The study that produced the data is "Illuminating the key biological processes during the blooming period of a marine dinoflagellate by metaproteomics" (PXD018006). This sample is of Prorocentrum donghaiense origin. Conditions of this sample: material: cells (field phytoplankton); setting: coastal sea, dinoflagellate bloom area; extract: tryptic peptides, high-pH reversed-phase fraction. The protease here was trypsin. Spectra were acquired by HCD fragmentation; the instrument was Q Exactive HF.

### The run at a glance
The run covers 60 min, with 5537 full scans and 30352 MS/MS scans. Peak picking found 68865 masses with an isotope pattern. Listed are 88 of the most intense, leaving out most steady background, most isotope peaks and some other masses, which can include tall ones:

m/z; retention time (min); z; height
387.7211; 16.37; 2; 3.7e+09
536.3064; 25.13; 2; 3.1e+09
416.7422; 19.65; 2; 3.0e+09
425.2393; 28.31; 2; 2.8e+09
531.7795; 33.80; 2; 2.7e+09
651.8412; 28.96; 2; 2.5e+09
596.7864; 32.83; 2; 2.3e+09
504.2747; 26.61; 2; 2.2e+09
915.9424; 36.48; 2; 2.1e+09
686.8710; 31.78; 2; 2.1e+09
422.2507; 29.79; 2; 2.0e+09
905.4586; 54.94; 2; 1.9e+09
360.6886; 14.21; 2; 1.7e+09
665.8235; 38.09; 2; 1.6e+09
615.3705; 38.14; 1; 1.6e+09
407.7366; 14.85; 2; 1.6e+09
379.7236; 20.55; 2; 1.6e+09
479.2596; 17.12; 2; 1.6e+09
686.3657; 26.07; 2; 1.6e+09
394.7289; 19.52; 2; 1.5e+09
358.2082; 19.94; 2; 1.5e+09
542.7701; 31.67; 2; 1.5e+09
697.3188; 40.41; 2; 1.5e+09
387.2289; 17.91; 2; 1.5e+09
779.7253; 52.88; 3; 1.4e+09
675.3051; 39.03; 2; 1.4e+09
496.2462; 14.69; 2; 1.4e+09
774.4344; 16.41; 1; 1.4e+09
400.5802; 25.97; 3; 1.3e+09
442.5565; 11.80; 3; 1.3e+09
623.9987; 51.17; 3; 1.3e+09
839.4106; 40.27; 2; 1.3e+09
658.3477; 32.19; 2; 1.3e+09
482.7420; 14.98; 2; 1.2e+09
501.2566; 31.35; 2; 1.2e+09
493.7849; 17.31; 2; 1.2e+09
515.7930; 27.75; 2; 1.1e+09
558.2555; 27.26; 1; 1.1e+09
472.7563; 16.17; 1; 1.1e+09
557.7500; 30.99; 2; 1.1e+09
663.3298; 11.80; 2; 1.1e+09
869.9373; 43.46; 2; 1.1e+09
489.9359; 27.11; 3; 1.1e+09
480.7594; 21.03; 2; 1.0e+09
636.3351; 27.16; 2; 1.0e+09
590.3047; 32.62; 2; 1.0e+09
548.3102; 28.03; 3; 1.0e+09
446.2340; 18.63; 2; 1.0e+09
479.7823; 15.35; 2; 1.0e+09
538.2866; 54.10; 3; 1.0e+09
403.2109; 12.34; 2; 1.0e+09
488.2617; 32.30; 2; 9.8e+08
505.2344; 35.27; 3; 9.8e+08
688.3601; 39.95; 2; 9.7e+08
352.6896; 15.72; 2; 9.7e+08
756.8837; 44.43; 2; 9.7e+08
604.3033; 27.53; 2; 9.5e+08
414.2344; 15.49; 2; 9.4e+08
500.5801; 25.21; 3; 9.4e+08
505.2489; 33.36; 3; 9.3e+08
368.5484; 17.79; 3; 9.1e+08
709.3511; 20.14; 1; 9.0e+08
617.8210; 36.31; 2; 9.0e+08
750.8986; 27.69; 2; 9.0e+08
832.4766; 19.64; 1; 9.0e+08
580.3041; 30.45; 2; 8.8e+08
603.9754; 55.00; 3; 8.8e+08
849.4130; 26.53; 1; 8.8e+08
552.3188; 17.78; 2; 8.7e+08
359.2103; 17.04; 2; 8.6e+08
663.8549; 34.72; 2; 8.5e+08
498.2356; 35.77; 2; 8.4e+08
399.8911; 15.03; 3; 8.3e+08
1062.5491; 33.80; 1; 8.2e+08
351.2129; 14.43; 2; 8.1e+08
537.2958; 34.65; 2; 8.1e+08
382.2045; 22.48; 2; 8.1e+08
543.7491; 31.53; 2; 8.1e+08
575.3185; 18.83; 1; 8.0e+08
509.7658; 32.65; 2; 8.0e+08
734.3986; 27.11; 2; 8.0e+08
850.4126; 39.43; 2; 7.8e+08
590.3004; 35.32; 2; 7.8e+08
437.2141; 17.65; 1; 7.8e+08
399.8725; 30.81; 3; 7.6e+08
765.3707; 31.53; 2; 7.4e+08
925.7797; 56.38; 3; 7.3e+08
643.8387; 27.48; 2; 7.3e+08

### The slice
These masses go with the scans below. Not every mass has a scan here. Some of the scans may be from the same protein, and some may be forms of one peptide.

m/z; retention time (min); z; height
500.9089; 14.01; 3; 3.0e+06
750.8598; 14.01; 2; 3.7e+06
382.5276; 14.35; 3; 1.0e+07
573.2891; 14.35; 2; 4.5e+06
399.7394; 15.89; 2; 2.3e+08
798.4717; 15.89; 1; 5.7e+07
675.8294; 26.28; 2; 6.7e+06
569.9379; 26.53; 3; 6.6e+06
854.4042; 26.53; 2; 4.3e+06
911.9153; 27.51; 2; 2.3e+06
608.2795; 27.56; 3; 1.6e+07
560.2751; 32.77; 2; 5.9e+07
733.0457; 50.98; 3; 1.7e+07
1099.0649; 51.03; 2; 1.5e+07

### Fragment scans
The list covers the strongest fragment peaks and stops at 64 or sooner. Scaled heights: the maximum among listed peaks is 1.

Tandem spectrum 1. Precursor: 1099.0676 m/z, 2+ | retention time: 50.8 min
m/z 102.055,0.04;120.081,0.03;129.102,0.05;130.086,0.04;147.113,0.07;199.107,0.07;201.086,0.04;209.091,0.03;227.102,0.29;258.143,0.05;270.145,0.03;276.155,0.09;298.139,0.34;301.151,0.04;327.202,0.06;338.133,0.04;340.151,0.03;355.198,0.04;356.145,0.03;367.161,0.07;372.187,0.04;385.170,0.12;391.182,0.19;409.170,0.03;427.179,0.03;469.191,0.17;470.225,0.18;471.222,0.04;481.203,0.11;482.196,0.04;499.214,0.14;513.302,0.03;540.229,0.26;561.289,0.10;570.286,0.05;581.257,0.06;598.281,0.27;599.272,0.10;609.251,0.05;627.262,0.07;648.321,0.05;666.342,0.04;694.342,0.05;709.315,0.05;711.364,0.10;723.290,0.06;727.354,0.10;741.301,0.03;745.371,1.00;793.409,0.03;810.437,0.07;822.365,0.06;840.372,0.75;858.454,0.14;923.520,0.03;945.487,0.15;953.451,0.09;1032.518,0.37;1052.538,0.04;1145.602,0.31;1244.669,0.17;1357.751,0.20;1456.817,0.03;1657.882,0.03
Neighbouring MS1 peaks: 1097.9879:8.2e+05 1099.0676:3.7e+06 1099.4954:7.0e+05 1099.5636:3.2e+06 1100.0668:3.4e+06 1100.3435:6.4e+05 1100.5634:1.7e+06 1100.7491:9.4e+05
Fragment assignments: {"147.113": "y1 +K", "276.155": "y2 +E", "391.182": "y3 +D", "561.289": "y5 +GI", "648.321": "y6 +S", "745.371": "y7 +P", "858.454": "y8 +L", "945.487": "y9 +S", "1032.518": "y10 +S", "1145.602": "y11 +I", "1244.669": "y12 +V", "1357.751": "y13 +L", "1456.817": "y14 +V", "1657.882": "y16 +SN", "340.151": "b3 +[+42.0106]-AEP", "469.191": "b4 +E", "540.229": "b5 +A", "627.262": "b6 +S", "741.301": "b7 +N", "840.372": "b8 +V", "953.451": "b9 +L", "129.102": "y1-H2O", "130.086": "y1-NH3", "258.143": "y2-H2O", "727.354": "y7-H2O", "609.251": "b6-H2O", "723.290": "b7-H2O", "822.365": "b8-H2O", "199.107": "int EP-CO", "201.086": "int EA", "209.091": "int EP-H2O", "227.102": "int EP", "298.139": "int PEA", "301.151": "int SNV", "327.202": "int NVL", "338.133": "int EPE-H2O", "355.198": "int LPSG", "356.145": "int EPE", "372.187": "int ASNV", "385.170": "int PEAS", "427.179": "int EPEA", "470.225": "int PSGID", "499.214": "int PEASN", "598.281": "int PEASNV", "102.055": "Imm-E"}
Candidate sequences:
1) [+42.0106]-AEPEASNVLVISSLPSGIDEK, 0.99

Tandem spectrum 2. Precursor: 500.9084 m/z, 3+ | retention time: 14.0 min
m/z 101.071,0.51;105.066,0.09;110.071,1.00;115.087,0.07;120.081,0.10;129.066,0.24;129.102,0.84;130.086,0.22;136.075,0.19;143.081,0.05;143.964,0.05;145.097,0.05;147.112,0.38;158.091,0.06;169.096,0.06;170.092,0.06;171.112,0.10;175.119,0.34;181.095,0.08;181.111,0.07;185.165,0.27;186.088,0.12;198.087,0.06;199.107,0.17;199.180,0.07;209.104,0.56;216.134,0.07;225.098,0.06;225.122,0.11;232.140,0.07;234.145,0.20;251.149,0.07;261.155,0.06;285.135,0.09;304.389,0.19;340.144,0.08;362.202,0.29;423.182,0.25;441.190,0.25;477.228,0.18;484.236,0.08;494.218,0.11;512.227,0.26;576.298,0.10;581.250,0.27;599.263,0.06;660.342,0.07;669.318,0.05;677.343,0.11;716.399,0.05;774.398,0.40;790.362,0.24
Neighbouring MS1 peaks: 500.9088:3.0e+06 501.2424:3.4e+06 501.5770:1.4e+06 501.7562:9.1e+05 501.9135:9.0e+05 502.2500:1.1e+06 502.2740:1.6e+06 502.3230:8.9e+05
Fragment assignments: {"147.112": "y1 +K", "234.145": "y2 +S", "362.202": "y4 +GA", "477.228": "y5 +D", "576.298": "y6 +V", "677.343": "y7 +T", "774.398": "y8 +P", "209.104": "b2 +HA", "340.144": "b3 +M", "441.190": "b4 +T", "512.227": "b5 +A", "599.263": "b6 +S", "129.102": "y1-H2O", "130.086": "y1-NH3", "216.134": "y2-H2O", "423.182": "b4-H2O", "494.218": "b5-H2O", "581.250": "b6-H2O", "181.111": "a2", "484.236": "a5", "129.066": "int GA", "171.112": "int PT-CO", "181.095": "int PT-H2O", "199.107": "int PT", "101.071": "Imm-Q", "110.071": "Imm-H"}
Candidate sequences:
1) HAMTASQPTVDGASK, 0.99

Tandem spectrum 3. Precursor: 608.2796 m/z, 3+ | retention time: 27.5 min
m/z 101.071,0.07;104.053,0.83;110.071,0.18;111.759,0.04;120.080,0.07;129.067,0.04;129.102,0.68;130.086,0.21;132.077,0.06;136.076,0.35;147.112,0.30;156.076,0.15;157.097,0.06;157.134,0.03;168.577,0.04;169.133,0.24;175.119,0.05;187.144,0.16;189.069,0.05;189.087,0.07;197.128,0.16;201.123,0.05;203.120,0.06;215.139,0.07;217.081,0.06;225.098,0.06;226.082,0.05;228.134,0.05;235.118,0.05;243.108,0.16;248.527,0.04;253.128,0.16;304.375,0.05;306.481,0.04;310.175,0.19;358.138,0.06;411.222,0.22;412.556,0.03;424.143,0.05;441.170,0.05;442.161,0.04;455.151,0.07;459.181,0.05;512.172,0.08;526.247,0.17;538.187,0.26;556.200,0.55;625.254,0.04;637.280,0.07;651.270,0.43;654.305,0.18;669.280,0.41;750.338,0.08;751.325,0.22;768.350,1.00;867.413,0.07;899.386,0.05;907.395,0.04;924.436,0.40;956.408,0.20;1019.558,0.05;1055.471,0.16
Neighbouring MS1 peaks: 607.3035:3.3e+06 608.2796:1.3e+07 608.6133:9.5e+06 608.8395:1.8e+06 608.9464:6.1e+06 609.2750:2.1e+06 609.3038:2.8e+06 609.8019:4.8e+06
Fragment assignments: {"147.112": "y1 +K", "310.175": "y2 +Y", "411.222": "y3 +T", "526.247": "y4 +D", "654.305": "y5 +Q", "867.413": "y7 +VN", "924.436": "y8 +G", "455.151": "b4", "556.200": "b5 +T", "669.280": "b6 +I", "768.350": "b7 +V", "899.386": "b8 +M", "956.408": "b9 +G", "1055.471": "b10 +V", "129.102": "y1-H2O", "130.086": "y1-NH3", "637.280": "y5-NH3", "751.325": "y6-NH3", "538.187": "b5-H2O", "651.270": "b6-H2O", "750.338": "b7-H2O", "157.097": "int GV", "187.144": "int TI-CO", "189.069": "int MG", "189.087": "int DT-CO", "197.128": "int TI-H2O", "215.139": "int TI", "217.081": "int DT", "225.098": "int SH", "243.108": "int NQ", "441.170": "int DSHT", "459.181": "int NQDT", "101.071": "Imm-Q", "104.053": "Imm-M", "110.071": "Imm-H", "136.076": "Imm-Y"}
Candidate sequences:
1) DDSHTIVMGVNQDTYK, 0.99

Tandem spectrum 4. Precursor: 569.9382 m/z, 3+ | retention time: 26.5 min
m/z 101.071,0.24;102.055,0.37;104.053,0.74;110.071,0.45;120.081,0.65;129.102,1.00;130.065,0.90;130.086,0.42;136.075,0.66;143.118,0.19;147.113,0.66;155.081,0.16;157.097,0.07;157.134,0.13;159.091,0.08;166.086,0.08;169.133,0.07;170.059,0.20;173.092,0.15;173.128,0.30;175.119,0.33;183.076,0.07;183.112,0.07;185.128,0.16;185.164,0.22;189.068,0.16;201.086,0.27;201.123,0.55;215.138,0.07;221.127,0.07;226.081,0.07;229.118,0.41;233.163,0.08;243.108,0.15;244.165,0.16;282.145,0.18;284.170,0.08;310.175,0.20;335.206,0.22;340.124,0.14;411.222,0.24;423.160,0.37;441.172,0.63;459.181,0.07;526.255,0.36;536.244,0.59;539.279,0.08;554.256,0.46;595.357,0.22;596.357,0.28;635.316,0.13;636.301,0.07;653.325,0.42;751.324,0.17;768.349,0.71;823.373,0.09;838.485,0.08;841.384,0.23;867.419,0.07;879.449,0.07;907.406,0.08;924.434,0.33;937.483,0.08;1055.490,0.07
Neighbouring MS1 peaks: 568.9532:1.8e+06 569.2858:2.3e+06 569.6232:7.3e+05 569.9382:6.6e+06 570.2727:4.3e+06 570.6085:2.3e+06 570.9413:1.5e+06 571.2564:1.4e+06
Compared with scan 3, this peptide measures about 115.02 Da lighter. Shared peaks include that scan's y1, y2, y3, y4, y7 and y8. Shifted by that mass: that scan's b4 to 340.124 (b3 here), b5 to 441.172 (b4 here), b6 to 554.256 (b5 here), b7 to 653.325 (b6 here), b9 to 841.384 (b8 here).
Fragment assignments: {"147.113": "y1 +K", "310.175": "y2 +Y", "411.222": "y3 +T", "526.255": "y4 +D", "768.349": "y6 +NQ", "867.419": "y7 +V", "924.434": "y8 +G", "1055.490": "y9 +M", "340.124": "b3 +DSH", "441.172": "b4 +T", "554.256": "b5 +I", "653.325": "b6 +V", "841.384": "b8 +MG", "129.102": "y1-H2O", "130.086": "y1-NH3", "636.301": "y5-H2O", "751.324": "y6-NH3", "907.406": "y8-NH3", "423.160": "b4-H2O", "536.244": "b5-H2O", "635.316": "b6-H2O", "823.373": "b8-H2O", "157.097": "int GV", "189.068": "int MG", "215.138": "int TI", "243.108": "int NQ", "459.181": "int NQDT", "101.071": "Imm-Q", "104.053": "Imm-M", "110.071": "Imm-H", "136.075": "Imm-Y"}
Candidate sequences:
1) DSHTIVMGVNQDTYK, 0.99

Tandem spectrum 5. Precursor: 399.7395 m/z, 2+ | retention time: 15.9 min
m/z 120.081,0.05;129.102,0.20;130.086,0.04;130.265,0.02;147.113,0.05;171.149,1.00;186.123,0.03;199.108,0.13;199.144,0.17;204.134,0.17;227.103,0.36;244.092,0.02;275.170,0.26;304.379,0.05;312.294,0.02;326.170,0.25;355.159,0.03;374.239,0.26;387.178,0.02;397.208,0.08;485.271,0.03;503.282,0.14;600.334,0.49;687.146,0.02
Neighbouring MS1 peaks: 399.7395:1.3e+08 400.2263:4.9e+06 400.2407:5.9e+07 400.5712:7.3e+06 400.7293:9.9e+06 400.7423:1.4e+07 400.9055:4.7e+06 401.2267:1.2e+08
Fragment assignments: {"147.113": "y1 +K", "204.134": "y2 +G", "275.170": "y3 +A", "374.239": "y4 +V", "503.282": "y5 +E", "600.334": "y6 +P", "199.144": "b2 +VV", "129.102": "y1-H2O", "130.086": "y1-NH3", "186.123": "y2-H2O", "485.271": "y5-H2O", "171.149": "a2", "199.108": "int PE-CO", "227.103": "int PE", "326.170": "int VPE", "397.208": "int PEVA"}
Candidate sequences:
1) VVPEVAGK, 0.99

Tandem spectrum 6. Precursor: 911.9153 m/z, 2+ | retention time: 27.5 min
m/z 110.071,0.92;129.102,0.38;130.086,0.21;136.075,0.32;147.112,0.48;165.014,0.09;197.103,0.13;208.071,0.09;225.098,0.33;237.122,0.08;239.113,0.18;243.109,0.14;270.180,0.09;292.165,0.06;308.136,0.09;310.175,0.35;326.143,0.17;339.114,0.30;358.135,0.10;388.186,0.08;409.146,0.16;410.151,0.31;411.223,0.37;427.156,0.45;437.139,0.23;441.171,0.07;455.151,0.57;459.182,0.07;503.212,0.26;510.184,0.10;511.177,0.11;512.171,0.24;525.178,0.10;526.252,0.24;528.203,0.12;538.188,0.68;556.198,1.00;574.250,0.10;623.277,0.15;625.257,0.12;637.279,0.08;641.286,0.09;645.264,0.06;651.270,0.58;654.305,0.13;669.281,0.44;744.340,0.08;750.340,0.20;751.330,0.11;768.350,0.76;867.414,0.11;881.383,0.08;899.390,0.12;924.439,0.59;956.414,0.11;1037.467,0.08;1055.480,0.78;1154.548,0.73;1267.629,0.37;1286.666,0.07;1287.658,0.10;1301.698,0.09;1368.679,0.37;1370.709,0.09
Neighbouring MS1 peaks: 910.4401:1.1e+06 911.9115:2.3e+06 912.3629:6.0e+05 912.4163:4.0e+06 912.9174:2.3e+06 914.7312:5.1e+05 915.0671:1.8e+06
Same neutral mass as scan 3, at another charge and at about the same time. The peaks in common include scan 3's b10, y1, y2, y3, y4, y5, y7 and y8.
Fragment assignments: {"147.112": "y1 +K", "310.175": "y2 +Y", "411.223": "y3 +T", "526.252": "y4 +D", "654.305": "y5 +Q", "867.414": "y7 +VN", "924.439": "y8 +G", "1154.548": "y10 +VM", "1267.629": "y11 +I", "1368.679": "y12 +T", "455.151": "b4", "556.198": "b5 +T", "669.281": "b6 +I", "768.350": "b7 +V", "899.390": "b8 +M", "956.414": "b9 +G", "1055.480": "b10 +V", "129.102": "y1-H2O", "130.086": "y1-NH3", "292.165": "y2-H2O", "637.279": "y5-NH3", "751.330": "y6-NH3", "437.139": "b4-H2O", "538.188": "b5-H2O", "651.270": "b6-H2O", "750.340": "b7-H2O", "881.383": "b8-H2O", "1037.467": "b10-H2O", "427.156": "a4", "528.203": "a5", "641.286": "a6", "197.103": "int SH-CO", "225.098": "int SH", "239.113": "int HT", "243.109": "int NQ", "308.136": "int SHT-H2O", "326.143": "int SHT", "358.135": "int NQD", "441.171": "int DSHT", "459.182": "int NQDT", "110.071": "Imm-H", "136.075": "Imm-Y"}
Candidate sequences:
1) DDSHTIVMGVNQDTYK, 0.99

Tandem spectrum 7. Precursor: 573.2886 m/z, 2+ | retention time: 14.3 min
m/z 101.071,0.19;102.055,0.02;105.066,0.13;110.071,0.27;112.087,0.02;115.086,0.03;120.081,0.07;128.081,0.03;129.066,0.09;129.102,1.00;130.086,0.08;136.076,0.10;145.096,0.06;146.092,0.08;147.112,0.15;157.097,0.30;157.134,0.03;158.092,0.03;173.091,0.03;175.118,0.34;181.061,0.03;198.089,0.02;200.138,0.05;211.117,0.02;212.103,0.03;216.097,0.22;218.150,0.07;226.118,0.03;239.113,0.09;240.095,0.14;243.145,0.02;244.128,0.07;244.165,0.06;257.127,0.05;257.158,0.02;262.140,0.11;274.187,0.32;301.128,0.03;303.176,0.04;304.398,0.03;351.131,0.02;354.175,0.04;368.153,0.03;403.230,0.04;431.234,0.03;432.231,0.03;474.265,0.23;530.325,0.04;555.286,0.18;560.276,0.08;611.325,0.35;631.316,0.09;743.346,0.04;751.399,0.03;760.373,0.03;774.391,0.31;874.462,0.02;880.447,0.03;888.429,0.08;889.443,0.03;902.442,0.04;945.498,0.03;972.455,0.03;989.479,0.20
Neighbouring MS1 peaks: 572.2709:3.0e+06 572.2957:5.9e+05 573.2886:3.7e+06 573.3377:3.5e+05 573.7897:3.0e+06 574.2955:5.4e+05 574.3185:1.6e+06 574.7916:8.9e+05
Fragment assignments: {"175.118": "y1 +R", "274.187": "y2 +V", "403.230": "y3 +E", "474.265": "y4 +A", "611.325": "y5 +H", "774.391": "y6 +Y", "902.442": "y7 +Q", "989.479": "y8 +S", "157.097": "b2 +GV", "244.128": "b3 +S", "743.346": "b7", "158.092": "y1-NH3", "257.158": "y2-NH3", "972.455": "y8-NH3", "226.118": "b3-H2O", "354.175": "b4-H2O", "129.102": "a2", "198.089": "int SQ-H2O", "216.097": "int SQ", "301.128": "int YH", "101.071": "Imm-Q", "102.055": "Imm-E", "110.071": "Imm-H", "112.087": "Imm-R-NH3", "136.076": "Imm-Y"}
Candidate sequences:
1) GVSQYHAEVR, 0.99

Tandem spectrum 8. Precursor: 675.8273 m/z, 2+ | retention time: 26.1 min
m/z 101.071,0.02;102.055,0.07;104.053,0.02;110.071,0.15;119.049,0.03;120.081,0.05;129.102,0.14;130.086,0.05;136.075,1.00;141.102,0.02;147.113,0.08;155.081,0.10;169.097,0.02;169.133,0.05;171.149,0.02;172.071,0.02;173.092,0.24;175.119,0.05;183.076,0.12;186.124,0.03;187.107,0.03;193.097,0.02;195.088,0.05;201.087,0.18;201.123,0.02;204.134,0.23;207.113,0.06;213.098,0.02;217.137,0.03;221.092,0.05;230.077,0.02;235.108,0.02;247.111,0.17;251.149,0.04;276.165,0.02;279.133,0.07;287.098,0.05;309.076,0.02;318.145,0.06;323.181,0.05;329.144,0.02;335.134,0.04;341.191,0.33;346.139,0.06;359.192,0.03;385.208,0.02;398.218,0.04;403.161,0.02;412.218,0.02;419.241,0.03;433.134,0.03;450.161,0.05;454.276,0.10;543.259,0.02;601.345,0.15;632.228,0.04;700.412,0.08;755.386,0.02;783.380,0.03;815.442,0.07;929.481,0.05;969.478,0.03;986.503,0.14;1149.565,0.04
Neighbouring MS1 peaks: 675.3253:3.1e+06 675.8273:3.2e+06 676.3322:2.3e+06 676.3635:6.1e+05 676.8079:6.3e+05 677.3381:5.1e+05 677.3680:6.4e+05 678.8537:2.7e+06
Fragment assignments: {"147.113": "y1 +K", "204.134": "y2 +G", "341.191": "y3 +H", "454.276": "y4 +L", "601.345": "y5 +F", "700.412": "y6 +V", "815.442": "y7 +D", "929.481": "y8 +N", "986.503": "y9 +G", "1149.565": "y10 +Y", "201.087": "b2 +EA", "129.102": "y1-H2O", "130.086": "y1-NH3", "186.124": "y2-H2O", "187.107": "y2-NH3", "323.181": "y3-H2O", "969.478": "y9-NH3", "183.076": "b2-H2O", "346.139": "b3-H2O", "403.161": "b4-H2O", "632.228": "b6-H2O", "102.055": "a1", "173.092": "a2", "172.071": "int GN", "193.097": "int YG-CO", "195.088": "int HG", "207.113": "int AY-CO", "221.092": "int YG", "230.077": "int ND", "235.108": "int AY", "251.149": "int LH", "287.098": "int GND", "329.144": "int NDV", "335.134": "int YGN", "398.218": "int FLH", "450.161": "int YGND", "110.071": "Imm-H", "120.081": "Imm-F", "136.075": "Imm-Y"}
Candidate sequences:
1) EAYGNDVFLHGK picked at isotope +1, 0.99

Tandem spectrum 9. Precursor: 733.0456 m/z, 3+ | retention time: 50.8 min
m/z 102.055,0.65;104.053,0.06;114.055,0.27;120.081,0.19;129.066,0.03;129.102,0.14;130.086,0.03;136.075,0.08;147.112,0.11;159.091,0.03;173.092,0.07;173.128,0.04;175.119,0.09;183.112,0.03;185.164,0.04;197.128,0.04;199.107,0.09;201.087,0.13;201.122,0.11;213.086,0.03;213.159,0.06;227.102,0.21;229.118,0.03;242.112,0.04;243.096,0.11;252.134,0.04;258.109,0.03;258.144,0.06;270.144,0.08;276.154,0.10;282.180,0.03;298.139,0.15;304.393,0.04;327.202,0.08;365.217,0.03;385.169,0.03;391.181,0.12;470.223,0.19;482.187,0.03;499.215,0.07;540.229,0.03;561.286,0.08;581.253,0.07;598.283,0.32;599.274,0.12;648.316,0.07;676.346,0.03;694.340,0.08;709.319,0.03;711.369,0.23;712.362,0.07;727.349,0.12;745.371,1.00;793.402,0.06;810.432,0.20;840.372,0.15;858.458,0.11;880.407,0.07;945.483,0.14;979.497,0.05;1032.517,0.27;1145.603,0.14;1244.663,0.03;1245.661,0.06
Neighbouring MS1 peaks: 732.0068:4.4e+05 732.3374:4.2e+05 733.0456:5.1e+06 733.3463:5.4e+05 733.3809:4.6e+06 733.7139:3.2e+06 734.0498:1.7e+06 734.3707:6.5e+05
The same neutral mass as scan 1, in a different charge state and at about the same time. The peaks in common include that scan's y5, y6, y7, y8, y9, y10, y11 and y12.
Fragment assignments: {"147.112": "y1 +K", "276.154": "y2 +E", "391.181": "y3 +D", "561.286": "y5 +GI", "648.316": "y6 +S", "745.371": "y7 +P", "858.458": "y8 +L", "945.483": "y9 +S", "1032.517": "y10 +S", "1145.603": "y11 +I", "1244.663": "y12 +V", "114.055": "b1 +[+42.0106]-A", "243.096": "b2 +E", "540.229": "b5 +PEA", "840.372": "b8 +SNV", "129.102": "y1-H2O", "130.086": "y1-NH3", "258.144": "y2-H2O", "173.092": "int EA-CO", "173.128": "int IS-CO", "183.112": "int IS-H2O", "185.164": "int VL-CO", "199.107": "int EP-CO", "201.087": "int EA", "201.122": "int IS", "213.159": "int VL", "227.102": "int EP", "229.118": "int ID", "242.112": "int PSG", "298.139": "int PEA", "327.202": "int NVL", "385.169": "int PEAS", "470.223": "int PSGID", "499.215": "int PEASN", "598.283": "int PEASNV", "102.055": "Imm-E"}
Candidate sequences:
1) [+42.0106]-AEPEASNVLVISSLPSGIDEK, 0.99

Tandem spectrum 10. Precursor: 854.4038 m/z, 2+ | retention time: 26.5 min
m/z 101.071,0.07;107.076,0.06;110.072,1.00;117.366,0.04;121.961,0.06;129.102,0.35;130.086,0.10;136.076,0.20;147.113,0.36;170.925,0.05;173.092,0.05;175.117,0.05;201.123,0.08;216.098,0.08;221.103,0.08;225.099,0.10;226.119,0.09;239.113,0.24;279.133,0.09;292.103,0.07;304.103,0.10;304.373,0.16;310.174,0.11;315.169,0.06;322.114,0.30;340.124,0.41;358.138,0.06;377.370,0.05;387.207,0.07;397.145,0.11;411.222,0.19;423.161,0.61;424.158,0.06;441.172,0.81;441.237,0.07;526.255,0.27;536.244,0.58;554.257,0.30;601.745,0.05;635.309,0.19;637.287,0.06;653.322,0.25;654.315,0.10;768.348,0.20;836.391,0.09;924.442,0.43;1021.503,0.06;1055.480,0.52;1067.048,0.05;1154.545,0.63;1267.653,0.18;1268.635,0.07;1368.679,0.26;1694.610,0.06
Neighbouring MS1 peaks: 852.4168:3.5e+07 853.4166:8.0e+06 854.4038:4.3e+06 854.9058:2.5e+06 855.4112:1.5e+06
Same neutral mass as scan 4, at another charge and at about the same time. The peaks in common include that scan's b6, y1, y2, y3, y4, y6, y8 and y9.
Fragment assignments: {"147.113": "y1 +K", "310.174": "y2 +Y", "411.222": "y3 +T", "526.255": "y4 +D", "654.315": "y5 +Q", "768.348": "y6 +N", "924.442": "y8 +GV", "1055.480": "y9 +M", "1154.545": "y10 +V", "1368.679": "y12 +TI", "340.124": "b3 +DSH", "441.172": "b4 +T", "554.257": "b5 +I", "653.322": "b6 +V", "129.102": "y1-H2O", "130.086": "y1-NH3", "637.287": "y5-NH3", "322.114": "b3-H2O", "423.161": "b4-H2O", "536.244": "b5-H2O", "635.309": "b6-H2O", "221.103": "int HT-H2O", "225.099": "int SH", "239.113": "int HT", "358.138": "int NQD", "387.207": "int VMGV", "101.071": "Imm-Q", "110.072": "Imm-H", "136.076": "Imm-Y"}
Candidate sequences:
1) DSHTIVMGVNQDTYK, 0.99

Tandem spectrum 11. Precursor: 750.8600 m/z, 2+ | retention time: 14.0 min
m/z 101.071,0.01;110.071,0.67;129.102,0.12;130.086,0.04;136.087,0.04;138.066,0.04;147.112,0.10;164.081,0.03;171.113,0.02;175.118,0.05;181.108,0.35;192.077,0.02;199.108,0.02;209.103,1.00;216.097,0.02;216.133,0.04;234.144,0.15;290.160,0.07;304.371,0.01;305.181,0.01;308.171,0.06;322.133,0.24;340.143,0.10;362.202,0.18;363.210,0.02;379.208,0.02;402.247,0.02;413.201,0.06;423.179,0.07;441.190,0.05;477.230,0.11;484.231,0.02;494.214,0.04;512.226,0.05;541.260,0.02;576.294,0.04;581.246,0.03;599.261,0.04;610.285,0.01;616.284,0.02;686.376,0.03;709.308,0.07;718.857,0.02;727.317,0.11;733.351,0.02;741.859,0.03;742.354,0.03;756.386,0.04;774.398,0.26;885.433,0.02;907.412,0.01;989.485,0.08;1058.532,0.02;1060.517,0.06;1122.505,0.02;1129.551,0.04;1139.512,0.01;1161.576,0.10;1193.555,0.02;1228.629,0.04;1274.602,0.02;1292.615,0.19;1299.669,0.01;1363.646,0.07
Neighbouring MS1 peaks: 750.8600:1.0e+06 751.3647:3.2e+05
Same neutral mass as scan 2, at another charge and at about the same time. The peaks in common include that scan's b5, b6, y1, y2, y4, y5, y6 and y8.
Fragment assignments: {"147.112": "y1 +K", "234.144": "y2 +S", "305.181": "y3 +A", "362.202": "y4 +G", "477.230": "y5 +D", "576.294": "y6 +V", "774.398": "y8 +PT", "989.485": "y10 +SQ", "1060.517": "y11 +A", "1161.576": "y12 +T", "1292.615": "y13 +M", "1363.646": "y14 +A", "209.103": "b2 +HA", "340.143": "b3 +M", "441.190": "b4 +T", "512.226": "b5 +A", "599.261": "b6 +S", "727.317": "b7 +Q", "1139.512": "b11", "129.102": "y1-H2O", "130.086": "y1-NH3", "216.133": "y2-H2O", "756.386": "y8-H2O", "885.433": "y9-NH3", "1274.602": "y13-H2O", "322.133": "b3-H2O", "423.179": "b4-H2O", "494.214": "b5-H2O", "581.246": "b6-H2O", "709.308": "b7-H2O", "907.412": "b9-H2O", "181.108": "a2", "484.231": "a5", "741.859": "precursor-H2O^2", "171.113": "int PT-CO", "199.108": "int PT", "216.097": "int SQ", "413.201": "int PTVD", "541.260": "int PTVDGA", "101.071": "Imm-Q", "110.071": "Imm-H", "742.354": "precursor-H2O^2 iso1"}
Candidate sequences:
1) HAMTASQPTVDGASK, 0.99

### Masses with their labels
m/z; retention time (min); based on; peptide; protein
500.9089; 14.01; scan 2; HAMTASQPTVDGASK; GAPDH
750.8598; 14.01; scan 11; HAMTASQPTVDGASK; GAPDH
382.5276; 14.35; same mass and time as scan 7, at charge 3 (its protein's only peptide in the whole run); GVSQYHAEVR; FHA domain-containing protein (A0ABN9SUU7) (rests on one peptide)
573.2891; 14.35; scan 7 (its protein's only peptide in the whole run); GVSQYHAEVR; FHA domain-containing protein (A0ABN9SUU7) (rests on one peptide)
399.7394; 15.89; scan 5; VVPEVAGK; GAPDH
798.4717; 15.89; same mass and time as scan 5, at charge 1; VVPEVAGK; GAPDH
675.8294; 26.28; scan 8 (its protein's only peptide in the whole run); EAYGNDVFLHGK picked at isotope +1; CSD domain-containing protein (A0ABN9ULG4) (rests on one peptide)
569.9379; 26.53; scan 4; DSHTIVMGVNQDTYK; GAPDH
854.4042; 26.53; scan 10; DSHTIVMGVNQDTYK; GAPDH
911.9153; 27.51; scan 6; DDSHTIVMGVNQDTYK; GAPDH
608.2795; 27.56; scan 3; DDSHTIVMGVNQDTYK; GAPDH
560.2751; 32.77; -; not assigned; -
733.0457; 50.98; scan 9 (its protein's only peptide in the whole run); [+42.0106]-AEPEASNVLVISSLPSGIDEK; RRM domain-containing protein (A0ABN9QT83) (rests on one peptide)
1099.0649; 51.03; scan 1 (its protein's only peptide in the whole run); [+42.0106]-AEPEASNVLVISSLPSGIDEK; RRM domain-containing protein (A0ABN9QT83) (rests on one peptide)

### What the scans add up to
- Scans 2, 3, 4, 5, 6, 10 and 11: 4 peptides of Glyceraldehyde-3-phosphate dehydrogenase (GAPDH, T2B2L6, Prorocentrum donghaiense). These scans cover residues 106-121, 159-173 and 200-207 of its 317 residues.